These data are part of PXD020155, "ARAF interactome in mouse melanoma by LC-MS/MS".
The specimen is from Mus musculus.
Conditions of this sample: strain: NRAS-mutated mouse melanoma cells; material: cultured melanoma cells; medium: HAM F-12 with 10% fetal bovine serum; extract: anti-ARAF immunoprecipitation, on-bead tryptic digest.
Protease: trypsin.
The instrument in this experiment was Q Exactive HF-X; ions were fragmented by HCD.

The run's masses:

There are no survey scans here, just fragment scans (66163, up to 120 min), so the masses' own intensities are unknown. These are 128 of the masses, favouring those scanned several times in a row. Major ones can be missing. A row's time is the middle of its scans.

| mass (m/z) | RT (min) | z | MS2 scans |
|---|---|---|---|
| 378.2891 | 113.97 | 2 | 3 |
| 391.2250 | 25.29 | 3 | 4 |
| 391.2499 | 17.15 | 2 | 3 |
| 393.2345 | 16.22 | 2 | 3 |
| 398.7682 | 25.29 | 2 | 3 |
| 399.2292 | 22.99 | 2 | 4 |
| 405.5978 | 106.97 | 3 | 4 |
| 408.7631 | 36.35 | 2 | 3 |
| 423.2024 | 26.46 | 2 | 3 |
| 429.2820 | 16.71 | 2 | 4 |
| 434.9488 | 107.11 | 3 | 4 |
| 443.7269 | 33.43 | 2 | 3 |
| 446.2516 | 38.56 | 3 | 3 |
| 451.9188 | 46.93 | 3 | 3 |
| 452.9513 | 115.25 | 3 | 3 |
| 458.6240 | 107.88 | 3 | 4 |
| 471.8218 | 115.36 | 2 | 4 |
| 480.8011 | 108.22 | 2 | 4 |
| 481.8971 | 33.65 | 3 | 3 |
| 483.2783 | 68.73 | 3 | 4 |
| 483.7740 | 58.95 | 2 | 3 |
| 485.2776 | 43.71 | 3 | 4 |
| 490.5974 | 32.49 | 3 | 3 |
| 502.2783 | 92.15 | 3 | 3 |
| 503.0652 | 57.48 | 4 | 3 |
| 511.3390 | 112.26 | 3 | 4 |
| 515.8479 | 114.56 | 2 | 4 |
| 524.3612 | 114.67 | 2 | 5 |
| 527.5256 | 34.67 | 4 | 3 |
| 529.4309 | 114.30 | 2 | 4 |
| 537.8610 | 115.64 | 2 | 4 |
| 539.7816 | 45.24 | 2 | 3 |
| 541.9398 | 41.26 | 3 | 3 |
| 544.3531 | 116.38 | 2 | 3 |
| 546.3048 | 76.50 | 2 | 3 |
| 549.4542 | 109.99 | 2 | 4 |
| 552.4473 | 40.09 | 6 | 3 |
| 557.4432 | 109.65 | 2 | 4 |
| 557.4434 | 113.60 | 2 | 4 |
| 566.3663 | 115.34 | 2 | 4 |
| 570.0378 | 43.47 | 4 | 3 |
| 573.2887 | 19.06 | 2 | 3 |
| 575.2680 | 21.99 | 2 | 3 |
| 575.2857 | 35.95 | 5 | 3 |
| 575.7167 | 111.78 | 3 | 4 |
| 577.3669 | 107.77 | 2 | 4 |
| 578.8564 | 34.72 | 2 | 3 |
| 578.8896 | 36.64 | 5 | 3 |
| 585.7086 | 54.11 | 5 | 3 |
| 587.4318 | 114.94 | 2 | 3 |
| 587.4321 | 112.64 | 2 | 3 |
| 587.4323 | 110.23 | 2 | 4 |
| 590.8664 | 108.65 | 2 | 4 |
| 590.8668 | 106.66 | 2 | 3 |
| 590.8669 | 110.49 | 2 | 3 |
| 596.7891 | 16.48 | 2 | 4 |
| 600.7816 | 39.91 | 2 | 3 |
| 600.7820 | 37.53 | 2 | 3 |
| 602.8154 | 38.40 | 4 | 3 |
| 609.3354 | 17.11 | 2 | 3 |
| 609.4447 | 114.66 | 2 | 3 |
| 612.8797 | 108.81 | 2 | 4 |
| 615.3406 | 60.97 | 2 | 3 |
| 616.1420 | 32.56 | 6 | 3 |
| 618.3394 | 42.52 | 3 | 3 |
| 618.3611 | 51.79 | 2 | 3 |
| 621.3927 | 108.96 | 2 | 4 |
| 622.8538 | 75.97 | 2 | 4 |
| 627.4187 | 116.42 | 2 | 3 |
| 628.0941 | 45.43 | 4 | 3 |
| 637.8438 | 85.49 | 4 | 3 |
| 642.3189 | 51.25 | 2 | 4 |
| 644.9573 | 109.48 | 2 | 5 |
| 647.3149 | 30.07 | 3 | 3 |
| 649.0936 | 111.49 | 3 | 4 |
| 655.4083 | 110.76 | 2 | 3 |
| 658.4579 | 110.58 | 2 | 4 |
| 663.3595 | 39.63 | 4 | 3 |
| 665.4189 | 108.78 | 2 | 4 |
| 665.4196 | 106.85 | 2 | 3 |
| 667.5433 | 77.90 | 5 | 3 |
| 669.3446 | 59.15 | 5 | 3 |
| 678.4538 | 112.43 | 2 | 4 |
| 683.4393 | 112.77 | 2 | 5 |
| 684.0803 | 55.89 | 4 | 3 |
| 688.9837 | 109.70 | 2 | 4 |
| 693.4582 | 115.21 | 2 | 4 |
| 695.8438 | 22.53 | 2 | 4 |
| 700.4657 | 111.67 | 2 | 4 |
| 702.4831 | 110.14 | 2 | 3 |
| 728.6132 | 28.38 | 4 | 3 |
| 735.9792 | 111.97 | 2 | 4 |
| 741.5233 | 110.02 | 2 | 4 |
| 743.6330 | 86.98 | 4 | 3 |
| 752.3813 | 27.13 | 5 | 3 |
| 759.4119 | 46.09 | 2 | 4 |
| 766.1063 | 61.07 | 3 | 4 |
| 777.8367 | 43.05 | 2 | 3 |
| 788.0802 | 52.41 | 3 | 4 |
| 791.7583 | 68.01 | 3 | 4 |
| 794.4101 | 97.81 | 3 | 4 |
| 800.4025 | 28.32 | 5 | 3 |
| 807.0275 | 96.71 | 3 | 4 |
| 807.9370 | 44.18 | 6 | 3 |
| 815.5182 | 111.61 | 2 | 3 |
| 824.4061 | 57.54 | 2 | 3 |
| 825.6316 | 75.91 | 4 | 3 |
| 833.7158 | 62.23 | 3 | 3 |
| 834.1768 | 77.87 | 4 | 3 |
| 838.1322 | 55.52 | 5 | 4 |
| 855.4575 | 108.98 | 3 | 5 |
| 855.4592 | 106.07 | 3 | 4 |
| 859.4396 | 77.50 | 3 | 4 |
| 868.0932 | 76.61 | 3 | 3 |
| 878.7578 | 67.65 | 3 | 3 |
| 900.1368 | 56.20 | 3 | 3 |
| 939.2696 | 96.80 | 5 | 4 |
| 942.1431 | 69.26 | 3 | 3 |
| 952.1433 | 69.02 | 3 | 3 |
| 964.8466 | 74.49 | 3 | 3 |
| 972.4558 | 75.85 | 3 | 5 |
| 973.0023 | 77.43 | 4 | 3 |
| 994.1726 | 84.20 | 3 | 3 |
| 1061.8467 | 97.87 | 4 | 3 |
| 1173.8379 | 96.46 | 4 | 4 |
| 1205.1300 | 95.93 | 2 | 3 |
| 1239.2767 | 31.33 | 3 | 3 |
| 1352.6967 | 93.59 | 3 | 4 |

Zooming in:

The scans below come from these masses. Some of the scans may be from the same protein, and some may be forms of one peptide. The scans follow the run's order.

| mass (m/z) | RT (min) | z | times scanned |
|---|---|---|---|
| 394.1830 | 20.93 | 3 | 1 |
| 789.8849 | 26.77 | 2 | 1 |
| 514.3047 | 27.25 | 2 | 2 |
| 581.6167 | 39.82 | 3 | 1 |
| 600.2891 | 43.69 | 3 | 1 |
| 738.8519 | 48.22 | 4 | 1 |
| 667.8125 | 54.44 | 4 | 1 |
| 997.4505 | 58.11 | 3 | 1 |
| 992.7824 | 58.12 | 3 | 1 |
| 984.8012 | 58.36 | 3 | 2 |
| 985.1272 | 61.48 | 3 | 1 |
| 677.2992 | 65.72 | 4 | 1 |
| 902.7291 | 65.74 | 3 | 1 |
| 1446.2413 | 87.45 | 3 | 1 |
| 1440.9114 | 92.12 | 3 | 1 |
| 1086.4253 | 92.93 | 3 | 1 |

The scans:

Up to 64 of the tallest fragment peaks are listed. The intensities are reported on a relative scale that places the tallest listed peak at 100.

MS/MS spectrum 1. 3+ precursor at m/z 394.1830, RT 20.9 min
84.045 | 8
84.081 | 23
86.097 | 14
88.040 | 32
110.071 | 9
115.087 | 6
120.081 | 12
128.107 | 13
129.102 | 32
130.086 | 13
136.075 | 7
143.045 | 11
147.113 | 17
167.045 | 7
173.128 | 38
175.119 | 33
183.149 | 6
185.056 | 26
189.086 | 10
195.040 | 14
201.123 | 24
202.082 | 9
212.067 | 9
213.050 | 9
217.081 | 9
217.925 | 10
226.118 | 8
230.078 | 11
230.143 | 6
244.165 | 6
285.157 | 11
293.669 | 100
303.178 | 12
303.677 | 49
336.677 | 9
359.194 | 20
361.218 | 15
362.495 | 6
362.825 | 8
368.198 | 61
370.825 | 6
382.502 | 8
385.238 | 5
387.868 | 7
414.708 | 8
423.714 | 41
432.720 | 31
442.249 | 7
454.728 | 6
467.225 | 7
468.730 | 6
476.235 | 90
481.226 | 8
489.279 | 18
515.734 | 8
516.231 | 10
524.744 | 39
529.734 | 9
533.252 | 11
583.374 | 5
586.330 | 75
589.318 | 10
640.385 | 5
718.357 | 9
Peptide: DNSEEFRQR
Estimated confidence: 99%
Protein: Ataxin-2-like protein (Atxn2l, Q7TQH0)
Assigned peaks:
84.045 | 8 immonium E-H2O
84.081 | 23 n/a
86.097 | 14 n/a
88.040 | 32 a1
110.071 | 9 n/a
115.087 | 6 n/a
120.081 | 12 immonium F
128.107 | 13 n/a
129.102 | 32 n/a
130.086 | 13 n/a
136.075 | 7 n/a
143.045 | 11 n/a
147.113 | 17 n/a
167.045 | 7 n/a
173.128 | 38 n/a
175.119 | 33 y1
183.149 | 6 n/a
185.056 | 26 n/a
189.086 | 10 int SE-CO
195.040 | 14 n/a
201.123 | 24 n/a
202.082 | 9 a2
212.067 | 9 b2-H2O
213.050 | 9 b2-NH3
217.081 | 9 int SE
217.925 | 10 n/a
226.118 | 8 n/a
230.078 | 11 b2
230.143 | 6 y3^2
244.165 | 6 n/a
285.157 | 11 n/a
293.669 | 100 n/a
303.178 | 12 y2
303.677 | 49 y4^2
336.677 | 9 n/a
359.194 | 20 y5-H2O^2
361.218 | 15 n/a
362.495 | 6 n/a
362.825 | 8 n/a
368.198 | 61 y5^2
370.825 | 6 n/a
382.502 | 8 n/a
385.238 | 5 n/a
387.868 | 7 n/a
414.708 | 8 n/a
423.714 | 41 y6-H2O^2
432.720 | 31 y6^2
442.249 | 7 y3-NH3
454.728 | 6 n/a
467.225 | 7 y7-H2O^2
468.730 | 6 n/a
476.235 | 90 y7^2
481.226 | 8 n/a
489.279 | 18 n/a
515.734 | 8 n/a
516.231 | 10 n/a
524.744 | 39 y8-NH3^2
529.734 | 9 n/a
533.252 | 11 y8^2
583.374 | 5 n/a
586.330 | 75 n/a
589.318 | 10 y4-NH3
640.385 | 5 n/a
718.357 | 9 y5-NH3

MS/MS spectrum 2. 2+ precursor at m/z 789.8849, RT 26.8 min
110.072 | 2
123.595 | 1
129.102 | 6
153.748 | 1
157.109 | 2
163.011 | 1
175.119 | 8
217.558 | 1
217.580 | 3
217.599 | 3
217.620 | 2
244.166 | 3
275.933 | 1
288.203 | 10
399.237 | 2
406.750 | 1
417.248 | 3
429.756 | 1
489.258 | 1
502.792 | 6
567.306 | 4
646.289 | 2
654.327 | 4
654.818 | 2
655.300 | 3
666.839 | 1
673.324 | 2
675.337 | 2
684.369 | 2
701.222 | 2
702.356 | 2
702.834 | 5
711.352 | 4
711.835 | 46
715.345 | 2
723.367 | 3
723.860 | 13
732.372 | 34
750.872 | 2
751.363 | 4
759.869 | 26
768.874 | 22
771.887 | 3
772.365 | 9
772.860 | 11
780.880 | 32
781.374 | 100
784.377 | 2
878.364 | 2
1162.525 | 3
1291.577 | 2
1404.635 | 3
Relative to scan 1, this peptide measures about 398.23 Da heavier. The peaks in common include that scan's y1. Shifted by that mass, divided by the ion's charge: that scan's y4^2 to 502.792 (y7^2 here), y5^2 to 567.306 (y8^2 here), y8^2 to 732.372 (y11^2 here).
Peptide: DNSEEFRQRELR
Estimated confidence: 99%
Protein: Ataxin-2-like protein (Atxn2l, Q7TQH0)
Assigned peaks:
110.072 | 2 n/a
123.595 | 1 n/a
129.102 | 6 n/a
153.748 | 1 n/a
157.109 | 2 y1-H2O
163.011 | 1 n/a
175.119 | 8 y1
217.558 | 1 n/a
217.580 | 3 n/a
217.599 | 3 n/a
217.620 | 2 n/a
244.166 | 3 n/a
275.933 | 1 n/a
288.203 | 10 y2
399.237 | 2 y3-H2O
406.750 | 1 n/a
417.248 | 3 y3
429.756 | 1 n/a
489.258 | 1 n/a
502.792 | 6 y7^2
567.306 | 4 y8^2
646.289 | 2 b10^2
654.327 | 4 n/a
654.818 | 2 n/a
655.300 | 3 n/a
666.839 | 1 y10-NH3^2
673.324 | 2 n/a
675.337 | 2 n/a
684.369 | 2 y5-NH3
701.222 | 2 n/a
702.356 | 2 n/a
702.834 | 5 b11^2
711.352 | 4 n/a
711.835 | 46 n/a
715.345 | 2 n/a
723.367 | 3 y11-H2O^2
723.860 | 13 y11-NH3^2
732.372 | 34 y11^2
750.872 | 2 n/a
751.363 | 4 n/a
759.869 | 26 n/a
768.874 | 22 n/a
771.887 | 3 n/a
772.365 | 9 n/a
772.860 | 11 n/a
780.880 | 32 p-H2O^2
781.374 | 100 p-NH3^2
784.377 | 2 n/a
878.364 | 2 b7
1162.525 | 3 b9
1291.577 | 2 b10
1404.635 | 3 b11

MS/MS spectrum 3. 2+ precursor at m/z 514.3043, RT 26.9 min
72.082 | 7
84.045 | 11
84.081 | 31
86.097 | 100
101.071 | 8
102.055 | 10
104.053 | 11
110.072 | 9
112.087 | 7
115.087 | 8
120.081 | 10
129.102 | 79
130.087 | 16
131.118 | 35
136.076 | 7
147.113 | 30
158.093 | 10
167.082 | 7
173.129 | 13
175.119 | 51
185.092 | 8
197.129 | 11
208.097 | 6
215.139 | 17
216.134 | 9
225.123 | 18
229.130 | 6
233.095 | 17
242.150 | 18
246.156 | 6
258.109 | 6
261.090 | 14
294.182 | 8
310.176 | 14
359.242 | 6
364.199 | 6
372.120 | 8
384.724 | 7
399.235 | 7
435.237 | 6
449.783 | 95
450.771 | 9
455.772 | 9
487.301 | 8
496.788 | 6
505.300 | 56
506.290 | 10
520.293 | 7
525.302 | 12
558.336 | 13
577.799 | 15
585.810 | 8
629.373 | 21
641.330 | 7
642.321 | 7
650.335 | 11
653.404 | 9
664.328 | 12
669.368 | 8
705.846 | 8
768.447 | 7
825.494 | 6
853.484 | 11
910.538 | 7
Peptide: ELRAAQLAR
Estimated confidence: 99%
Protein: Ataxin-2-like protein (Atxn2l, Q7TQH0)
Assigned peaks:
72.082 | 7 n/a
84.045 | 11 immonium E-H2O
84.081 | 31 n/a
86.097 | 100 immonium L/I
101.071 | 8 immonium Q
102.055 | 10 a1
104.053 | 11 n/a
110.072 | 9 n/a
112.087 | 7 immonium R-NH3
115.087 | 8 n/a
120.081 | 10 n/a
129.102 | 79 n/a
130.087 | 16 n/a
131.118 | 35 n/a
136.076 | 7 n/a
147.113 | 30 n/a
158.093 | 10 y1-NH3
167.082 | 7 n/a
173.129 | 13 n/a
175.119 | 51 y1
185.092 | 8 n/a
197.129 | 11 n/a
208.097 | 6 n/a
215.139 | 17 a2
216.134 | 9 n/a
225.123 | 18 b2-H2O
229.130 | 6 y2-NH3
233.095 | 17 n/a
242.150 | 18 int QL
246.156 | 6 y2
258.109 | 6 n/a
261.090 | 14 n/a
294.182 | 8 n/a
310.176 | 14 n/a
359.242 | 6 y3
364.199 | 6 n/a
372.120 | 8 n/a
384.724 | 7 y7-NH3^2
399.235 | 7 b3
435.237 | 6 n/a
449.783 | 95 y8^2
450.771 | 9 n/a
455.772 | 9 n/a
487.301 | 8 y4
496.788 | 6 n/a
505.300 | 56 p-H2O^2
506.290 | 10 n/a
520.293 | 7 n/a
525.302 | 12 n/a
558.336 | 13 y5
577.799 | 15 n/a
585.810 | 8 n/a
629.373 | 21 y6
641.330 | 7 n/a
642.321 | 7 n/a
650.335 | 11 n/a
653.404 | 9 n/a
664.328 | 12 n/a
669.368 | 8 b6
705.846 | 8 n/a
768.447 | 7 y7-NH3
825.494 | 6 a8
853.484 | 11 b8
910.538 | 7 n/a

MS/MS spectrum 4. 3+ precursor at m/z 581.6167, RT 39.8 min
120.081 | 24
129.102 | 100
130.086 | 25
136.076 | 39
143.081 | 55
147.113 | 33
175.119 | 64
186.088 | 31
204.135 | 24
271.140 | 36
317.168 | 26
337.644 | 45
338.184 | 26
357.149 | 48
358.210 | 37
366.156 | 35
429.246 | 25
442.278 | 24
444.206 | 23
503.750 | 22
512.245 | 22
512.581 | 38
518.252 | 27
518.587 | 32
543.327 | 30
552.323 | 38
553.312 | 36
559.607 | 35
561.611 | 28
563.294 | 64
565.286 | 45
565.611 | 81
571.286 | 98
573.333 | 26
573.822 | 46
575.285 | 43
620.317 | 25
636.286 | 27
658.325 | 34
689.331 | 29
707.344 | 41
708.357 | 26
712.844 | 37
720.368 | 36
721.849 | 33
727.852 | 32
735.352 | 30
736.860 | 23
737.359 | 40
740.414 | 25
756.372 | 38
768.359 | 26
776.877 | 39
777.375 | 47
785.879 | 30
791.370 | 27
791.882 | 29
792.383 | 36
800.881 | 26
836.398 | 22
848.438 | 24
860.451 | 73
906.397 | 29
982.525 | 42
Peptide: AAQLAREIESSPQYR, carrying an aluminium ion in place of three protons (+23.958 Da) at an undetermined site
Estimated confidence: 90%
Protein: Ataxin-2-like protein (Atxn2l, Q7TQH0)
Assigned peaks:
120.081 | 24 n/a
129.102 | 100 n/a
130.086 | 25 n/a
136.076 | 39 immonium Y
143.081 | 55 b2
147.113 | 33 n/a
175.119 | 64 y1
186.088 | 31 n/a
204.135 | 24 n/a
271.140 | 36 b3
317.168 | 26 n/a
337.644 | 45 n/a
338.184 | 26 y2
357.149 | 48 n/a
358.210 | 37 n/a
366.156 | 35 n/a
429.246 | 25 n/a
442.278 | 24 n/a
444.206 | 23 n/a
503.750 | 22 b9^2
512.245 | 22 n/a
512.581 | 38 n/a
518.252 | 27 n/a
518.587 | 32 n/a
543.327 | 30 n/a
552.323 | 38 n/a
553.312 | 36 n/a
559.607 | 35 n/a
561.611 | 28 n/a
563.294 | 64 y4
565.286 | 45 n/a
565.611 | 81 n/a
571.286 | 98 n/a
573.333 | 26 n/a
573.822 | 46 n/a
575.285 | 43 n/a
620.317 | 25 n/a
636.286 | 27 y10-NH3^2
658.325 | 34 n/a
689.331 | 29 n/a
707.344 | 41 n/a
708.357 | 26 n/a
712.844 | 37 n/a
720.368 | 36 n/a
721.849 | 33 n/a
727.852 | 32 y12-H2O^2
735.352 | 30 n/a
736.860 | 23 y12^2
737.359 | 40 y6
740.414 | 25 b7
756.372 | 38 n/a
768.359 | 26 n/a
776.877 | 39 n/a
777.375 | 47 n/a
785.879 | 30 n/a
791.370 | 27 n/a
791.882 | 29 y13-H2O^2
792.383 | 36 y13-NH3^2
800.881 | 26 y13^2
836.398 | 22 y14^2
848.438 | 24 n/a
860.451 | 73 n/a
906.397 | 29 n/a
982.525 | 42 n/a

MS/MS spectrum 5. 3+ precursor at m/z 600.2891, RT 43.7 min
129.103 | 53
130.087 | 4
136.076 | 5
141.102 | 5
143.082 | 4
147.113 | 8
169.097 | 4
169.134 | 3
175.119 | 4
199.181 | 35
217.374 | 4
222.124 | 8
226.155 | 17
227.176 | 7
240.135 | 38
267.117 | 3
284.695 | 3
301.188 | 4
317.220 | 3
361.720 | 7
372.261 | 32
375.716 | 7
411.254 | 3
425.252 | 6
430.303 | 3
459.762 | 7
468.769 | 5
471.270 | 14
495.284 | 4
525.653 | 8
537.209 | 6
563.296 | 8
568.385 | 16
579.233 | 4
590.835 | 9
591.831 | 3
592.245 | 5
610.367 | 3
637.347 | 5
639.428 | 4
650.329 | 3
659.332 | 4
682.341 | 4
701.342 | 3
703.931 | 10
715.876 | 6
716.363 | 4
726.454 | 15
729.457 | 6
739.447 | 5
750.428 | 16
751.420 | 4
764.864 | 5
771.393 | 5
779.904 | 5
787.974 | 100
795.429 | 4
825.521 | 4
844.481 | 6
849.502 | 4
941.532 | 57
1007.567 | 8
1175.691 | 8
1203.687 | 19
Against scan 4, the neutral mass is about 56.02 Da heavier. Recurring here: that scan's b2, y1 and y4. Shifted by that mass, divided by the ion's charge: scan 4's y12^2 to 764.864.
Peptide: AAQLAREIES(+79.97)SPQYR
Estimated confidence: 75%
Other possibilities: AAQLAREIESS(+79.97)PQYR (confidence 5%)
Protein: Ataxin-2-like protein (Atxn2l, Q7TQH0), if the peptide is right
Assigned peaks (best match):
129.103 | 53 n/a
130.087 | 4 n/a
136.076 | 5 immonium Y
141.102 | 5 n/a
143.082 | 4 b2
147.113 | 8 n/a
169.097 | 4 n/a
169.134 | 3 n/a
175.119 | 4 y1
199.181 | 35 n/a
217.374 | 4 n/a
222.124 | 8 n/a
226.155 | 17 n/a
227.176 | 7 n/a
240.135 | 38 n/a
267.117 | 3 n/a
284.695 | 3 n/a
301.188 | 4 n/a
317.220 | 3 n/a
361.720 | 7 n/a
372.261 | 32 n/a
375.716 | 7 n/a
411.254 | 3 n/a
425.252 | 6 n/a
430.303 | 3 n/a
459.762 | 7 n/a
468.769 | 5 n/a
471.270 | 14 n/a
495.284 | 4 n/a
525.653 | 8 n/a
537.209 | 6 n/a
563.296 | 8 y4
568.385 | 16 n/a
579.233 | 4 n/a
590.835 | 9 n/a
591.831 | 3 n/a
592.245 | 5 n/a
610.367 | 3 n/a
637.347 | 5 n/a
639.428 | 4 n/a
650.329 | 3 y5
659.332 | 4 y11-H3PO4^2
682.341 | 4 n/a
701.342 | 3 n/a
703.931 | 10 n/a
715.876 | 6 y12-H3PO4^2
716.363 | 4 n/a
726.454 | 15 n/a
729.457 | 6 n/a
739.447 | 5 n/a
750.428 | 16 n/a
751.420 | 4 n/a
764.864 | 5 y12^2
771.393 | 5 n/a
779.904 | 5 y13-H3PO4^2
787.974 | 100 n/a
795.429 | 4 n/a
825.521 | 4 n/a
844.481 | 6 n/a
849.502 | 4 n/a
941.532 | 57 n/a
1007.567 | 8 n/a
1175.691 | 8 n/a
1203.687 | 19 n/a

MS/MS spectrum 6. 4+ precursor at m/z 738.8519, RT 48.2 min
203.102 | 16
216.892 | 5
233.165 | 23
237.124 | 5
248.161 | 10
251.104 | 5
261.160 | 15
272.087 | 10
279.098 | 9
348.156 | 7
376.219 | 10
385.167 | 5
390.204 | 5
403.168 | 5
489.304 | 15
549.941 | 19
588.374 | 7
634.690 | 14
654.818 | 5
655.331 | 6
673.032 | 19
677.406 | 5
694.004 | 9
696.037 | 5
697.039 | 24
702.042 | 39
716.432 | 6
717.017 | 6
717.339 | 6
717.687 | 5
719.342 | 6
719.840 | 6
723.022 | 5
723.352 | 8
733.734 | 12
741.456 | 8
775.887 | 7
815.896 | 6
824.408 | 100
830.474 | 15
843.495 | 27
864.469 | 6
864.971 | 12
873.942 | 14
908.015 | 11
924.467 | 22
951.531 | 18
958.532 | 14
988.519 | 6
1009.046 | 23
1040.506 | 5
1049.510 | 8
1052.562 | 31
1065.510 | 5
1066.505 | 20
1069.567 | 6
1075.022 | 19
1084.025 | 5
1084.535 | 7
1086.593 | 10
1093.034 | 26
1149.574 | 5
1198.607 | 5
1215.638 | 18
Peptide: TTYDSSLSSYTVPLEKDNSEEFRQR
Estimated confidence: 90%
Protein: Ataxin-2-like protein (Atxn2l, Q7TQH0)
Assigned peaks:
203.102 | 16 b2
216.892 | 5 n/a
233.165 | 23 n/a
237.124 | 5 n/a
248.161 | 10 n/a
251.104 | 5 n/a
261.160 | 15 n/a
272.087 | 10 n/a
279.098 | 9 n/a
348.156 | 7 b3-H2O
376.219 | 10 n/a
385.167 | 5 n/a
390.204 | 5 n/a
403.168 | 5 n/a
489.304 | 15 n/a
549.941 | 19 y13^3
588.374 | 7 n/a
634.690 | 14 n/a
654.818 | 5 y10^2
655.331 | 6 n/a
673.032 | 19 n/a
677.406 | 5 n/a
694.004 | 9 n/a
696.037 | 5 n/a
697.039 | 24 n/a
702.042 | 39 n/a
716.432 | 6 n/a
717.017 | 6 n/a
717.339 | 6 n/a
717.687 | 5 n/a
719.342 | 6 y11^2
719.840 | 6 y11^2 13C
723.022 | 5 n/a
723.352 | 8 n/a
733.734 | 12 n/a
741.456 | 8 n/a
775.887 | 7 y12^2
815.896 | 6 y13-NH3^2
824.408 | 100 y13^2
830.474 | 15 n/a
843.495 | 27 n/a
864.469 | 6 n/a
864.971 | 12 n/a
873.942 | 14 y14^2
908.015 | 11 n/a
924.467 | 22 y15^2
951.531 | 18 n/a
958.532 | 14 n/a
988.519 | 6 n/a
1009.046 | 23 n/a
1040.506 | 5 y17-H2O^2
1049.510 | 8 y17^2
1052.562 | 31 n/a
1065.510 | 5 y8
1066.505 | 20 n/a
1069.567 | 6 n/a
1075.022 | 19 n/a
1084.025 | 5 y18-H2O^2
1084.535 | 7 y18-H2O^2 13C
1086.593 | 10 n/a
1093.034 | 26 y18^2
1149.574 | 5 y19^2
1198.607 | 5 n/a
1215.638 | 18 n/a

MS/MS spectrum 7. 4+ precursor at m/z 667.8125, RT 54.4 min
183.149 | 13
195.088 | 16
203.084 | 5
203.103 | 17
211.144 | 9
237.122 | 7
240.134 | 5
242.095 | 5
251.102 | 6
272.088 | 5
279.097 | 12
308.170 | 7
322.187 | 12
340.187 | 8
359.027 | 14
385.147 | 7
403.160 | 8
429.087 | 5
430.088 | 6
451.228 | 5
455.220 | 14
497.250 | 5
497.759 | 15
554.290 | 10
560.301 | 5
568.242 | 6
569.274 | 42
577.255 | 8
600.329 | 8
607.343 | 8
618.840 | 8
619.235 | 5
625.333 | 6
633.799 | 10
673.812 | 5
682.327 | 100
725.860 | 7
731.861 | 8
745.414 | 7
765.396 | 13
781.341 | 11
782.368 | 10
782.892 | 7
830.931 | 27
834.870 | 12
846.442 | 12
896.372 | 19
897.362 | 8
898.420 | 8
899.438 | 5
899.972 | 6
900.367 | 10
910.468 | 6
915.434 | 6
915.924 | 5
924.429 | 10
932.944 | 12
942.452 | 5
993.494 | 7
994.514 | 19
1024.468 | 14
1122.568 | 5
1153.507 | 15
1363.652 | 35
Relative to scan 6, the neutral mass is about 284.16 Da lighter. Shared peaks include scan 6's b2. Shifted by that mass, divided by the ion's charge: scan 6's y8 to 781.341 (y6 here), y11^2 to 577.255 (y9^2 here), y12^2 to 633.799 (y10^2 here), y13^2 to 682.327 (y11^2 here), y13^3 to 455.220 (y11^3 here).
Peptide: TTYDSSLSSYTVPLEKDNSEEFR
Estimated confidence: 90%
Protein: Ataxin-2-like protein (Atxn2l, Q7TQH0)
Assigned peaks:
183.149 | 13 n/a
195.088 | 16 n/a
203.084 | 5 n/a
203.103 | 17 b2
211.144 | 9 n/a
237.122 | 7 n/a
240.134 | 5 n/a
242.095 | 5 n/a
251.102 | 6 n/a
272.088 | 5 n/a
279.097 | 12 n/a
308.170 | 7 n/a
322.187 | 12 y2
340.187 | 8 int PLE
359.027 | 14 n/a
385.147 | 7 n/a
403.160 | 8 n/a
429.087 | 5 n/a
430.088 | 6 n/a
451.228 | 5 y3
455.220 | 14 y11^3
497.250 | 5 n/a
497.759 | 15 n/a
554.290 | 10 n/a
560.301 | 5 n/a
568.242 | 6 n/a
569.274 | 42 n/a
577.255 | 8 y9^2
600.329 | 8 n/a
607.343 | 8 n/a
618.840 | 8 n/a
619.235 | 5 n/a
625.333 | 6 n/a
633.799 | 10 y10^2
673.812 | 5 y11-NH3^2
682.327 | 100 y11^2
725.860 | 7 n/a
731.861 | 8 y12^2
745.414 | 7 n/a
765.396 | 13 n/a
781.341 | 11 y6
782.368 | 10 n/a
782.892 | 7 n/a
830.931 | 27 n/a
834.870 | 12 n/a
846.442 | 12 n/a
896.372 | 19 y7
897.362 | 8 n/a
898.420 | 8 y15-H2O^2
899.438 | 5 n/a
899.972 | 6 n/a
900.367 | 10 n/a
910.468 | 6 n/a
915.434 | 6 n/a
915.924 | 5 n/a
924.429 | 10 n/a
932.944 | 12 n/a
942.452 | 5 n/a
993.494 | 7 n/a
994.514 | 19 n/a
1024.468 | 14 y8
1122.568 | 5 n/a
1153.507 | 15 y9
1363.652 | 35 y11

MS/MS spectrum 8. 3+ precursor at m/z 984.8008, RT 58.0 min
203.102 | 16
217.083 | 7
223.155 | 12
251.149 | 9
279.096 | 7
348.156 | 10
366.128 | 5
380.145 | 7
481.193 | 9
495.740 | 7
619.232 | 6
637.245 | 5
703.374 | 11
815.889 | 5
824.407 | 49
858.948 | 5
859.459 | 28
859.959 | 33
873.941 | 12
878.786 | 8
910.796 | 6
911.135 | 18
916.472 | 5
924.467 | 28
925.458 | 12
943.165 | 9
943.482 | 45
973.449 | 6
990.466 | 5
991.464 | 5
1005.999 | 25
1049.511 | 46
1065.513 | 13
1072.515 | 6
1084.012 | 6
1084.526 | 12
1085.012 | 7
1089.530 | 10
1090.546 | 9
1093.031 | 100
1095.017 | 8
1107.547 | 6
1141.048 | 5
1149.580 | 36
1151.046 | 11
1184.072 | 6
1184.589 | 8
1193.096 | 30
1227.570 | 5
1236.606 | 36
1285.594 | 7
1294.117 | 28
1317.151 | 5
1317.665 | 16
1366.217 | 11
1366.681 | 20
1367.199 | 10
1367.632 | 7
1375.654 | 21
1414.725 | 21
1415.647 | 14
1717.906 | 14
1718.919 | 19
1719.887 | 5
Same neutral mass as scan 6, at another charge, but 10 min later. Shared peaks include scan 6's b2, y8, y13^2, y14^2, y15^2, y17^2, y18^2 and y19^2.
Peptide: TTYDSSLSSYTVPLEKDNSEEFRQR
Estimated confidence: 99%
Protein: Ataxin-2-like protein (Atxn2l, Q7TQH0)
Assigned peaks:
203.102 | 16 b2
217.083 | 7 int SE
223.155 | 12 n/a
251.149 | 9 n/a
279.096 | 7 int YD
348.156 | 10 b3-H2O
366.128 | 5 int YDS
380.145 | 7 int TYD
481.193 | 9 b4
495.740 | 7 n/a
619.232 | 6 n/a
637.245 | 5 b6-H2O
703.374 | 11 n/a
815.889 | 5 y13-NH3^2
824.407 | 49 y13^2
858.948 | 5 n/a
859.459 | 28 n/a
859.959 | 33 n/a
873.941 | 12 y14^2
878.786 | 8 n/a
910.796 | 6 n/a
911.135 | 18 n/a
916.472 | 5 n/a
924.467 | 28 y15^2
925.458 | 12 n/a
943.165 | 9 n/a
943.482 | 45 n/a
973.449 | 6 n/a
990.466 | 5 n/a
991.464 | 5 n/a
1005.999 | 25 y16^2
1049.511 | 46 y17^2
1065.513 | 13 y8
1072.515 | 6 n/a
1084.012 | 6 y18-H2O^2
1084.526 | 12 y18-NH3^2
1085.012 | 7 n/a
1089.530 | 10 n/a
1090.546 | 9 n/a
1093.031 | 100 y18^2
1095.017 | 8 n/a
1107.547 | 6 n/a
1141.048 | 5 y19-NH3^2
1149.580 | 36 y19^2
1151.046 | 11 n/a
1184.072 | 6 y20-H2O^2
1184.589 | 8 y20-NH3^2
1193.096 | 30 y20^2
1227.570 | 5 n/a
1236.606 | 36 y21^2
1285.594 | 7 y22-NH3^2
1294.117 | 28 y22^2
1317.151 | 5 n/a
1317.665 | 16 n/a
1366.217 | 11 n/a
1366.681 | 20 n/a
1367.199 | 10 n/a
1367.632 | 7 n/a
1375.654 | 21 y23^2
1414.725 | 21 n/a
1415.647 | 14 n/a
1717.906 | 14 n/a
1718.919 | 19 n/a
1719.887 | 5 n/a

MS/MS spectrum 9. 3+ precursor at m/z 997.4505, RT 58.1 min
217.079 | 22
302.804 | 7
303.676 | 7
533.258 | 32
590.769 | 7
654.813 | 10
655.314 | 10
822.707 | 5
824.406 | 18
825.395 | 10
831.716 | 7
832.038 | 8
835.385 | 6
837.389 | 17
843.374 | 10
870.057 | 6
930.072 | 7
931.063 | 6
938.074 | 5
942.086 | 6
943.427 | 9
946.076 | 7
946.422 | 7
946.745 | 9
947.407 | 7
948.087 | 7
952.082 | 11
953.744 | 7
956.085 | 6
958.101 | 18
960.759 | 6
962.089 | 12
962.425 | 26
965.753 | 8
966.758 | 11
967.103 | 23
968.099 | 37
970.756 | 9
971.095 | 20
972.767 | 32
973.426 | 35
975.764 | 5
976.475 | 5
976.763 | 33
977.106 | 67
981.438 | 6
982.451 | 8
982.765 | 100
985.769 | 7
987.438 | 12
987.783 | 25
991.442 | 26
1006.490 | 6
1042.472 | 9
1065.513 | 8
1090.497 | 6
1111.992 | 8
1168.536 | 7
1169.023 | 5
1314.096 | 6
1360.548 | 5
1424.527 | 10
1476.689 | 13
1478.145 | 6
Peptide: TTYDSSLSSYTVPLEKDNSEEFRQR with a calcium ion in place of two protons (+37.947 Da) (unlocalised)
Estimated confidence: 40%
Protein: Ataxin-2-like protein (Atxn2l, Q7TQH0), if the peptide is right
Assigned peaks:
217.079 | 22 n/a
302.804 | 7 n/a
303.676 | 7 y4^2
533.258 | 32 y8^2
590.769 | 7 y9^2
654.813 | 10 y10^2
655.314 | 10 y10^2 13C
822.707 | 5 n/a
824.406 | 18 n/a
825.395 | 10 n/a
831.716 | 7 n/a
832.038 | 8 n/a
835.385 | 6 n/a
837.389 | 17 n/a
843.374 | 10 y13^2
870.057 | 6 n/a
930.072 | 7 y23^3
931.063 | 6 n/a
938.074 | 5 n/a
942.086 | 6 n/a
943.427 | 9 y15^2
946.076 | 7 n/a
946.422 | 7 n/a
946.745 | 9 n/a
947.407 | 7 n/a
948.087 | 7 n/a
952.082 | 11 n/a
953.744 | 7 n/a
956.085 | 6 n/a
958.101 | 18 n/a
960.759 | 6 n/a
962.089 | 12 n/a
962.425 | 26 n/a
965.753 | 8 n/a
966.758 | 11 n/a
967.103 | 23 n/a
968.099 | 37 n/a
970.756 | 9 n/a
971.095 | 20 n/a
972.767 | 32 n/a
973.426 | 35 n/a
975.764 | 5 n/a
976.475 | 5 n/a
976.763 | 33 n/a
977.106 | 67 n/a
981.438 | 6 n/a
982.451 | 8 n/a
982.765 | 100 n/a
985.769 | 7 n/a
987.438 | 12 n/a
987.783 | 25 n/a
991.442 | 26 p-H2O^3
1006.490 | 6 n/a
1042.472 | 9 n/a
1065.513 | 8 y8
1090.497 | 6 n/a
1111.992 | 8 y18^2
1168.536 | 7 y19^2
1169.023 | 5 n/a
1314.096 | 6 n/a
1360.548 | 5 n/a
1424.527 | 10 n/a
1476.689 | 13 n/a
1478.145 | 6 n/a

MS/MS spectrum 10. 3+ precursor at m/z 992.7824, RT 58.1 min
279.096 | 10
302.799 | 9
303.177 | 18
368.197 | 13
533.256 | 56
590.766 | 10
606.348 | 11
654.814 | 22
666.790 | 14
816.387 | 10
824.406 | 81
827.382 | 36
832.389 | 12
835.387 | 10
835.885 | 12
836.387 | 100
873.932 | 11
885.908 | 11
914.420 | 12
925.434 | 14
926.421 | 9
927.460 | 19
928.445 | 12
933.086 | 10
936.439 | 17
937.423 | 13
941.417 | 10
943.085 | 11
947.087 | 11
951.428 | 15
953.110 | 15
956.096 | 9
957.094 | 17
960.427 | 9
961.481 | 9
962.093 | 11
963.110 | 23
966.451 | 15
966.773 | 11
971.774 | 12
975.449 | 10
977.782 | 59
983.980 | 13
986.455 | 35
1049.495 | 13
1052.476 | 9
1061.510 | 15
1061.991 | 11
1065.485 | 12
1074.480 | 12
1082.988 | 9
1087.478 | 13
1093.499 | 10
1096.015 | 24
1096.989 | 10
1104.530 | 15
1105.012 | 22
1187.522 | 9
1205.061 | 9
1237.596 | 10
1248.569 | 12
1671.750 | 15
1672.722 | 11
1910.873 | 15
Against scan 8, this peptide measures about 23.94 Da heavier. Moved by the same mass, divided by the ion's charge: scan 8's y13^2 to 836.387, y14^2 to 885.908, y15^2 to 936.439, y18^2 to 1105.012, y20^2 to 1205.061.
Peptide: TTYDSSLSSYTVPLEKDNSEEFRQR + an aluminium ion in place of three protons (+23.958 Da) (site open)
Estimated confidence: 90%
Protein: Ataxin-2-like protein (Atxn2l, Q7TQH0)
Assigned peaks:
279.096 | 10 n/a
302.799 | 9 n/a
303.177 | 18 y2
368.197 | 13 y5^2
533.256 | 56 y8^2
590.766 | 10 n/a
606.348 | 11 y4
654.814 | 22 n/a
666.790 | 14 y10^2
816.387 | 10 n/a
824.406 | 81 n/a
827.382 | 36 y13-H2O^2
832.389 | 12 n/a
835.387 | 10 n/a
835.885 | 12 n/a
836.387 | 100 y13^2
873.932 | 11 n/a
885.908 | 11 y14^2
914.420 | 12 n/a
925.434 | 14 n/a
926.421 | 9 n/a
927.460 | 19 n/a
928.445 | 12 n/a
933.086 | 10 n/a
936.439 | 17 y15^2
937.423 | 13 n/a
941.417 | 10 n/a
943.085 | 11 n/a
947.087 | 11 n/a
951.428 | 15 n/a
953.110 | 15 n/a
956.096 | 9 n/a
957.094 | 17 n/a
960.427 | 9 n/a
961.481 | 9 n/a
962.093 | 11 n/a
963.110 | 23 n/a
966.451 | 15 n/a
966.773 | 11 n/a
971.774 | 12 n/a
975.449 | 10 n/a
977.782 | 59 n/a
983.980 | 13 n/a
986.455 | 35 n/a
1049.495 | 13 n/a
1052.476 | 9 y17-H2O^2
1061.510 | 15 y17^2
1061.991 | 11 n/a
1065.485 | 12 n/a
1074.480 | 12 n/a
1082.988 | 9 n/a
1087.478 | 13 b10-H2O
1093.499 | 10 n/a
1096.015 | 24 y18-H2O^2
1096.989 | 10 n/a
1104.530 | 15 n/a
1105.012 | 22 y18^2
1187.522 | 9 n/a
1205.061 | 9 y20^2
1237.596 | 10 n/a
1248.569 | 12 y21^2
1671.750 | 15 y13
1672.722 | 11 n/a
1910.873 | 15 n/a

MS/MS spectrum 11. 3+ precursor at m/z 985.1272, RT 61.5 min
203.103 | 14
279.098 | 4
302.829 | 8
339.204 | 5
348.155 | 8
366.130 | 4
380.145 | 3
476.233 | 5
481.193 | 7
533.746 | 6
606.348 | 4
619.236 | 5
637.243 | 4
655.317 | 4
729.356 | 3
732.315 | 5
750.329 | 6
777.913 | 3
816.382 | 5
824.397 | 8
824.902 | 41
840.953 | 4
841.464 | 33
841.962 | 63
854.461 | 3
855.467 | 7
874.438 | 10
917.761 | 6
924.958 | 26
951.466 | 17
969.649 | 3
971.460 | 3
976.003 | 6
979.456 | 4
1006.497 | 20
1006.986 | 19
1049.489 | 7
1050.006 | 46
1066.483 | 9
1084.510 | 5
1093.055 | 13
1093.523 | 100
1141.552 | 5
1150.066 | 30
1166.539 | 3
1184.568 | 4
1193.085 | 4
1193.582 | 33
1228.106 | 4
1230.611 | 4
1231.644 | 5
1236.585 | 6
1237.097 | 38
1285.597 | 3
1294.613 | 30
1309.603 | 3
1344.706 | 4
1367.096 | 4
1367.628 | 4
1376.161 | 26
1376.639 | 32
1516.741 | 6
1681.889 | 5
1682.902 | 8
Compared with scan 8, the neutral mass is about 0.98 Da heavier. Shared peaks include that scan's b2 and b4. Shifted by that mass, divided by the ion's charge: that scan's y8 to 1066.483, y13^2 to 824.902, y14^2 to 874.438, y15^2 to 924.958, y16^2 to 1006.497.
Peptide: TTYDSSLSSYTVPLEKDN(+0.98)SEEFRQR
Estimated confidence: 99%
Protein: Ataxin-2-like protein (Atxn2l, Q7TQH0)
Assigned peaks:
203.103 | 14 b2
279.098 | 4 int YD
302.829 | 8 n/a
339.204 | 5 n/a
348.155 | 8 b3-H2O
366.130 | 4 int YDS
380.145 | 3 int TYD
476.233 | 5 y7^2
481.193 | 7 b4
533.746 | 6 y8^2
606.348 | 4 y4
619.236 | 5 n/a
637.243 | 4 b6-H2O
655.317 | 4 y10^2
729.356 | 3 n/a
732.315 | 5 n/a
750.329 | 6 b7-H2O
777.913 | 3 n/a
816.382 | 5 y13-NH3^2
824.397 | 8 n/a
824.902 | 41 y13^2
840.953 | 4 n/a
841.464 | 33 n/a
841.962 | 63 n/a
854.461 | 3 n/a
855.467 | 7 n/a
874.438 | 10 y14^2
917.761 | 6 y23^3
924.958 | 26 y15^2
951.466 | 17 y7
969.649 | 3 n/a
971.460 | 3 n/a
976.003 | 6 n/a
979.456 | 4 p-NH3^3
1006.497 | 20 y16^2
1006.986 | 19 n/a
1049.489 | 7 n/a
1050.006 | 46 y17^2
1066.483 | 9 y8
1084.510 | 5 y18-H2O^2
1093.055 | 13 n/a
1093.523 | 100 y18^2
1141.552 | 5 y19-NH3^2
1150.066 | 30 y19^2
1166.539 | 3 n/a
1184.568 | 4 y20-H2O^2
1193.085 | 4 n/a
1193.582 | 33 y20^2
1228.106 | 4 n/a
1230.611 | 4 n/a
1231.644 | 5 n/a
1236.585 | 6 n/a
1237.097 | 38 y21^2
1285.597 | 3 y22-H2O^2
1294.613 | 30 y22^2
1309.603 | 3 y10
1344.706 | 4 n/a
1367.096 | 4 n/a
1367.628 | 4 y23-NH3^2
1376.161 | 26 n/a
1376.639 | 32 n/a
1516.741 | 6 n/a
1681.889 | 5 n/a
1682.902 | 8 n/a

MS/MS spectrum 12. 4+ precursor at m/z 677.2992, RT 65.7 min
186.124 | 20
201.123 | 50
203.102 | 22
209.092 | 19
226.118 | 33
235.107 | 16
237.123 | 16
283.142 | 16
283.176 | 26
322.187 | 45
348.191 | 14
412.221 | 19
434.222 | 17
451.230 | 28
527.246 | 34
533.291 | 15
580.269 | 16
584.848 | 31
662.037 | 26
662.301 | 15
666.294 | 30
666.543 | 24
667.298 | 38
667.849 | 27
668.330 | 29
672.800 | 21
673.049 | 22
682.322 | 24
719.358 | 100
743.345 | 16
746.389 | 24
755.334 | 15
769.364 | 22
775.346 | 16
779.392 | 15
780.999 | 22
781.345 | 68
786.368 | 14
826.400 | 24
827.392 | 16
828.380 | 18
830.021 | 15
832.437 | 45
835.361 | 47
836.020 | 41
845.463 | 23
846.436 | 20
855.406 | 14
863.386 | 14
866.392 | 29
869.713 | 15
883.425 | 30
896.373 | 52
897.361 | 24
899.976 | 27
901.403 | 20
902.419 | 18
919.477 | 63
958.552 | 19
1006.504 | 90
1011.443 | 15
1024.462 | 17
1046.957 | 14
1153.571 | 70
Peptide: TTYDSSLSSYTVPLEKDNSEEFR with a calcium ion in place of two protons (+37.947 Da); the site is not settled
Estimated confidence: 40%
Protein: Ataxin-2-like protein (Atxn2l, Q7TQH0), if the peptide is right
Assigned peaks:
186.124 | 20 n/a
201.123 | 50 n/a
203.102 | 22 b2
209.092 | 19 n/a
226.118 | 33 y3^2
235.107 | 16 n/a
237.123 | 16 n/a
283.142 | 16 n/a
283.176 | 26 n/a
322.187 | 45 y2
348.191 | 14 n/a
412.221 | 19 n/a
434.222 | 17 n/a
451.230 | 28 y3
527.246 | 34 n/a
533.291 | 15 n/a
580.269 | 16 y4
584.848 | 31 n/a
662.037 | 26 n/a
662.301 | 15 n/a
666.294 | 30 n/a
666.543 | 24 n/a
667.298 | 38 y5
667.849 | 27 n/a
668.330 | 29 n/a
672.800 | 21 p-H2O^4
673.049 | 22 p-NH3^4
682.322 | 24 n/a
719.358 | 100 n/a
743.345 | 16 n/a
746.389 | 24 n/a
755.334 | 15 n/a
769.364 | 22 n/a
775.346 | 16 n/a
779.392 | 15 n/a
780.999 | 22 y20^3
781.345 | 68 y6
786.368 | 14 n/a
826.400 | 24 n/a
827.392 | 16 n/a
828.380 | 18 n/a
830.021 | 15 n/a
832.437 | 45 n/a
835.361 | 47 y21^3
836.020 | 41 n/a
845.463 | 23 n/a
846.436 | 20 n/a
855.406 | 14 n/a
863.386 | 14 n/a
866.392 | 29 n/a
869.713 | 15 n/a
883.425 | 30 n/a
896.373 | 52 y7
897.361 | 24 n/a
899.976 | 27 n/a
901.403 | 20 n/a
902.419 | 18 n/a
919.477 | 63 n/a
958.552 | 19 n/a
1006.504 | 90 n/a
1011.443 | 15 b18-H2O^2
1024.462 | 17 y8
1046.957 | 14 n/a
1153.571 | 70 n/a

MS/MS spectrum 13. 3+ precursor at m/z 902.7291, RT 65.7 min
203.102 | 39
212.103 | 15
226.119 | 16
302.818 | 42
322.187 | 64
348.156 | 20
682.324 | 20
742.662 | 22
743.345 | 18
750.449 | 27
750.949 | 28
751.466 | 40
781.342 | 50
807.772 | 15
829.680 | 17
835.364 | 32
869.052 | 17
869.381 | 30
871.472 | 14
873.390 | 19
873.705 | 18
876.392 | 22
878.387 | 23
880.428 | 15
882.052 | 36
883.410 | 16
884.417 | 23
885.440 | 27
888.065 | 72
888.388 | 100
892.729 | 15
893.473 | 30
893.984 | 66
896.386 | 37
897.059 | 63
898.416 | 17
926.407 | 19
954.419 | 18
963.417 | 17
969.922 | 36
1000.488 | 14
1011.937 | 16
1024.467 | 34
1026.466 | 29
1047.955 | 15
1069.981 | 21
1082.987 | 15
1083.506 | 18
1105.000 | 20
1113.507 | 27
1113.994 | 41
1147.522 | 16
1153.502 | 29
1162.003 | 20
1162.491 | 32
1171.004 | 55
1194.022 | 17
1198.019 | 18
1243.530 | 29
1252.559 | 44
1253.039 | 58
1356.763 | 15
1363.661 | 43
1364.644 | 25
Peptide: no peptide assigned

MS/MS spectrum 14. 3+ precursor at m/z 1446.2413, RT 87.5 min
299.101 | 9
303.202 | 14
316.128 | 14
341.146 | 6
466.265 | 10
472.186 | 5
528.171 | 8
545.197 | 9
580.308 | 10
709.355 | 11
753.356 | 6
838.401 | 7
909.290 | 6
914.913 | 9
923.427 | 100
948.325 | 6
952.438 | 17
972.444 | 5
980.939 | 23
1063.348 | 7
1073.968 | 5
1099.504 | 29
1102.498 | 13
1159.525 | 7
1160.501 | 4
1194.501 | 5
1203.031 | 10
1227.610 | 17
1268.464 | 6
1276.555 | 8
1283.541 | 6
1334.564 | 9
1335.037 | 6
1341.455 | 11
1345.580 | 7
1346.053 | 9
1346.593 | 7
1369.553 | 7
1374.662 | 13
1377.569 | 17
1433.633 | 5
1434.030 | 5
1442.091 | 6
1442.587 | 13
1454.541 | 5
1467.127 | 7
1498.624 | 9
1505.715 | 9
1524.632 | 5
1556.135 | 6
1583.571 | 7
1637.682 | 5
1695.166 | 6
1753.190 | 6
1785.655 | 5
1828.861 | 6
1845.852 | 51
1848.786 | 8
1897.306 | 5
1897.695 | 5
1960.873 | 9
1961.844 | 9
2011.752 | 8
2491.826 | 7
Peptide: WEGGDSNSDDYDLESDM(+15.99)SNGWDPNEMFKFNEENYGVK
Estimated confidence: 99%
Protein: Ataxin-2-like protein (Atxn2l, Q7TQH0)
Assigned peaks:
299.101 | 9 n/a
303.202 | 14 y3
316.128 | 14 b2
341.146 | 6 int PNE
466.265 | 10 y4
472.186 | 5 int PNEM
528.171 | 8 n/a
545.197 | 9 b5
580.308 | 10 y5
709.355 | 11 y6
753.356 | 6 y12^2
838.401 | 7 y7
909.290 | 6 n/a
914.913 | 9 y15-NH3^2
923.427 | 100 y15^2
948.325 | 6 b9
952.438 | 17 y8
972.444 | 5 y16-NH3^2
980.939 | 23 y16^2
1063.348 | 7 b10
1073.968 | 5 y17^2
1099.504 | 29 y9
1102.498 | 13 y18^2
1159.525 | 7 y19^2
1160.501 | 4 n/a
1194.501 | 5 y20-NH3^2
1203.031 | 10 y20^2
1227.610 | 17 y10
1268.464 | 6 n/a
1276.555 | 8 y21^2
1283.541 | 6 n/a
1334.564 | 9 n/a
1335.037 | 6 n/a
1341.455 | 11 b12
1345.580 | 7 y23-CH4SO^2
1346.053 | 9 n/a
1346.593 | 7 n/a
1369.553 | 7 n/a
1374.662 | 13 y11
1377.569 | 17 y23^2
1433.633 | 5 n/a
1434.030 | 5 n/a
1442.091 | 6 y24^2
1442.587 | 13 y24^2 13C
1454.541 | 5 b13
1467.127 | 7 n/a
1498.624 | 9 y25^2
1505.715 | 9 y12
1524.632 | 5 n/a
1556.135 | 6 y26^2
1583.571 | 7 b14
1637.682 | 5 y27^2
1695.166 | 6 y28^2
1753.190 | 6 n/a
1785.655 | 5 b16
1828.861 | 6 n/a
1845.852 | 51 y15
1848.786 | 8 n/a
1897.306 | 5 n/a
1897.695 | 5 n/a
1960.873 | 9 y16
1961.844 | 9 n/a
2011.752 | 8 n/a
2491.826 | 7 b22

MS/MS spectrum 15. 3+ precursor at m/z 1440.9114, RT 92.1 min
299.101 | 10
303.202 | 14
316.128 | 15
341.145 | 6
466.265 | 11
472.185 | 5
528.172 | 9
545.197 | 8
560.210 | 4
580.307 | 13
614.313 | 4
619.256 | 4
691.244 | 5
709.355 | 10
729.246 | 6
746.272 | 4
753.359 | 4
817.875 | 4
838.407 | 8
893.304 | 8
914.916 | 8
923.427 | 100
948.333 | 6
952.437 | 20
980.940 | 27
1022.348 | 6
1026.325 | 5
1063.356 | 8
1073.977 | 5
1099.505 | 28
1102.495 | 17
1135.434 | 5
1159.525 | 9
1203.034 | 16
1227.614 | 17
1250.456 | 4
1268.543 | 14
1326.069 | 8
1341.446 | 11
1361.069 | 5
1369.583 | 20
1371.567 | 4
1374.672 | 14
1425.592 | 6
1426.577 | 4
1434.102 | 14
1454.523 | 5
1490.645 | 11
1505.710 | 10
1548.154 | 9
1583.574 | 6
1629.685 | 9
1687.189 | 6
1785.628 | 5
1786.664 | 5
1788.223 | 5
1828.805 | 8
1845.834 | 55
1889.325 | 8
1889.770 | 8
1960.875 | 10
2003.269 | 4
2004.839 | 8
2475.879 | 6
Against scan 14, the neutral mass is about 15.99 Da lighter. Shared peaks include scan 14's y15, y15^2, y16, y16^2, y17^2, y18^2, y19^2 and y20^2. Shifted by that mass, divided by the ion's charge: scan 14's b22 to 2475.879, y21^2 to 1268.543, y23^2 to 1369.583, y24^2 to 1434.102, y25^2 to 1490.645.
Peptide: WEGGDSNSDDYDLESDMSNGWDPNEMFKFNEENYGVK
Estimated confidence: 99%
Protein: Ataxin-2-like protein (Atxn2l, Q7TQH0)
Assigned peaks:
299.101 | 10 n/a
303.202 | 14 y3
316.128 | 15 b2
341.145 | 6 int PNE
466.265 | 11 y4
472.185 | 5 int PNEM
528.172 | 9 n/a
545.197 | 8 b5
560.210 | 4 n/a
580.307 | 13 y5
614.313 | 4 y10^2
619.256 | 4 int PNEMF
691.244 | 5 n/a
709.355 | 10 y6
729.246 | 6 b7-NH3
746.272 | 4 b7
753.359 | 4 y12^2
817.875 | 4 y13^2
838.407 | 8 y7
893.304 | 8 n/a
914.916 | 8 y15-NH3^2
923.427 | 100 y15^2
948.333 | 6 b9
952.437 | 20 y8
980.940 | 27 y16^2
1022.348 | 6 n/a
1026.325 | 5 n/a
1063.356 | 8 b10
1073.977 | 5 y17^2
1099.505 | 28 y9
1102.495 | 17 y18^2
1135.434 | 5 n/a
1159.525 | 9 y19^2
1203.034 | 16 y20^2
1227.614 | 17 y10
1250.456 | 4 n/a
1268.543 | 14 y21^2
1326.069 | 8 y22^2
1341.446 | 11 b12
1361.069 | 5 y23-NH3^2
1369.583 | 20 y23^2
1371.567 | 4 n/a
1374.672 | 14 y11
1425.592 | 6 y24-NH3^2
1426.577 | 4 n/a
1434.102 | 14 y24^2
1454.523 | 5 b13
1490.645 | 11 y25^2
1505.710 | 10 y12
1548.154 | 9 y26^2
1583.574 | 6 b14
1629.685 | 9 y27^2
1687.189 | 6 y28^2
1785.628 | 5 b16
1786.664 | 5 n/a
1788.223 | 5 y30^2
1828.805 | 8 y15-NH3
1845.834 | 55 y15
1889.325 | 8 n/a
1889.770 | 8 n/a
1960.875 | 10 y16
2003.269 | 4 y35^2
2004.839 | 8 n/a
2475.879 | 6 b22

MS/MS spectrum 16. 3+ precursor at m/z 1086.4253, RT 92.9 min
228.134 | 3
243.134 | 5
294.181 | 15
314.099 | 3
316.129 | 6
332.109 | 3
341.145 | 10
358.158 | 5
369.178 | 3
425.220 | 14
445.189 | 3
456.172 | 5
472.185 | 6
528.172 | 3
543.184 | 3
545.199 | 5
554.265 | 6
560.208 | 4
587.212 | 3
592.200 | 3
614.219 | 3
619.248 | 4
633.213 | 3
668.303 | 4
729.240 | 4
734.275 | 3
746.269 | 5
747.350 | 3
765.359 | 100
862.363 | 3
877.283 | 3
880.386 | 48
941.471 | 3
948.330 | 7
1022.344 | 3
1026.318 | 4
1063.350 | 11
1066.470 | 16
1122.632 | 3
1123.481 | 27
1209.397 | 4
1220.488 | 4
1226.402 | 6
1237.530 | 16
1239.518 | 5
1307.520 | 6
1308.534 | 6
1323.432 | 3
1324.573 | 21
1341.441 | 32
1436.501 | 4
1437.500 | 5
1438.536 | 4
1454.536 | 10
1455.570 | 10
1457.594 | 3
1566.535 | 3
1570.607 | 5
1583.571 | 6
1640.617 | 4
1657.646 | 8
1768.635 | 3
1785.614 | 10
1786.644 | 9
Peptide: WEGGDSNSDDYDLESDM(+15.99)SNGWDPNEMFK with an M+1 precursor
Estimated confidence: 90%
Protein: Ataxin-2-like protein (Atxn2l, Q7TQH0)
Assigned peaks:
228.134 | 3 n/a
243.134 | 5 int LE
294.181 | 15 y2
314.099 | 3 int ESD-H2O
316.129 | 6 b2
332.109 | 3 int ESD
341.145 | 10 int PNE
358.158 | 5 int DLE
369.178 | 3 n/a
425.220 | 14 y3
445.189 | 3 int DLES
456.172 | 5 int DPNE
472.185 | 6 int PNEM
528.172 | 3 n/a
543.184 | 3 n/a
545.199 | 5 b5
554.265 | 6 y4
560.208 | 4 n/a
587.212 | 3 n/a
592.200 | 3 n/a
614.219 | 3 b6-H2O
619.248 | 4 int PNEMF
633.213 | 3 n/a
668.303 | 4 y5
729.240 | 4 b7-NH3
734.275 | 3 n/a
746.269 | 5 b7
747.350 | 3 y6-H2O
765.359 | 100 y6
862.363 | 3 y7-H2O
877.283 | 3 n/a
880.386 | 48 y7
941.471 | 3 n/a
948.330 | 7 b9
1022.344 | 3 n/a
1026.318 | 4 n/a
1063.350 | 11 b10
1066.470 | 16 y8
1122.632 | 3 n/a
1123.481 | 27 y9
1209.397 | 4 b11-NH3
1220.488 | 4 y10-NH3
1226.402 | 6 b11
1237.530 | 16 y10
1239.518 | 5 n/a
1307.520 | 6 y11-NH3
1308.534 | 6 y11-NH3 13C
1323.432 | 3 b12-H2O
1324.573 | 21 y11
1341.441 | 32 b12
1436.501 | 4 b13-H2O
1437.500 | 5 b13-NH3
1438.536 | 4 n/a
1454.536 | 10 b13
1455.570 | 10 n/a
1457.594 | 3 n/a
1566.535 | 3 b14-NH3
1570.607 | 5 n/a
1583.571 | 6 b14
1640.617 | 4 n/a
1657.646 | 8 n/a
1768.635 | 3 b16-NH3
1785.614 | 10 b16
1786.644 | 9 n/a

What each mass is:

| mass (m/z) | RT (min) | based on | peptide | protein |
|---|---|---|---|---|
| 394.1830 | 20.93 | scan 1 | DNSEEFRQR | Atxn2l |
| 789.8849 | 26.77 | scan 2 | DNSEEFRQRELR | Atxn2l |
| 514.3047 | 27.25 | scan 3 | ELRAAQLAR | Atxn2l |
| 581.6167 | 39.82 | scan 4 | AAQLAREIESSPQYR plus an aluminium ion in place of three protons (+23.958 Da), site not determined | Atxn2l |
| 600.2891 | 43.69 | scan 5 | AAQLAREIES(+79.97)SPQYR (uncertain) | Atxn2l, if the peptide is right |
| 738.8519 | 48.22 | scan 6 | TTYDSSLSSYTVPLEKDNSEEFRQR | Atxn2l |
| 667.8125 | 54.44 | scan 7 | TTYDSSLSSYTVPLEKDNSEEFR | Atxn2l |
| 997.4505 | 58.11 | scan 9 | TTYDSSLSSYTVPLEKDNSEEFRQR + a calcium ion in place of two protons (+37.947 Da) (site open) (only a guess) | Atxn2l, if the peptide is right |
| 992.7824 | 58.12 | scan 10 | TTYDSSLSSYTVPLEKDNSEEFRQR and an aluminium ion in place of three protons (+23.958 Da), position not fixed by the fragments | Atxn2l |
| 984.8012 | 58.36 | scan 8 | TTYDSSLSSYTVPLEKDNSEEFRQR | Atxn2l |
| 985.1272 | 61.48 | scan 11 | TTYDSSLSSYTVPLEKDN(+0.98)SEEFRQR | Atxn2l |
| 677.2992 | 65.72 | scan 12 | TTYDSSLSSYTVPLEKDNSEEFR + a calcium ion in place of two protons (+37.947 Da) (site open) (only a guess) | Atxn2l, if the peptide is right |
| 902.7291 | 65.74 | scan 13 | unknown | - |
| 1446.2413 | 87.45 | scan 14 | WEGGDSNSDDYDLESDM(+15.99)SNGWDPNEMFKFNEENYGVK | Atxn2l |
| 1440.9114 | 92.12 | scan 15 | WEGGDSNSDDYDLESDMSNGWDPNEMFKFNEENYGVK | Atxn2l |
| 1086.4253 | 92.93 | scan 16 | WEGGDSNSDDYDLESDM(+15.99)SNGWDPNEMFK with an M+1 precursor | Atxn2l |

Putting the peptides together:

- Scans 1, 2, 3, 4, 6, 7, 8, 10, 11, 14, 15 and 16: 8 peptides of Ataxin-2-like protein (Atxn2l, Q7TQH0). These scans cover residues 229-308 of its 1049 residues. Scans 5, 9 and 12 may belong here too.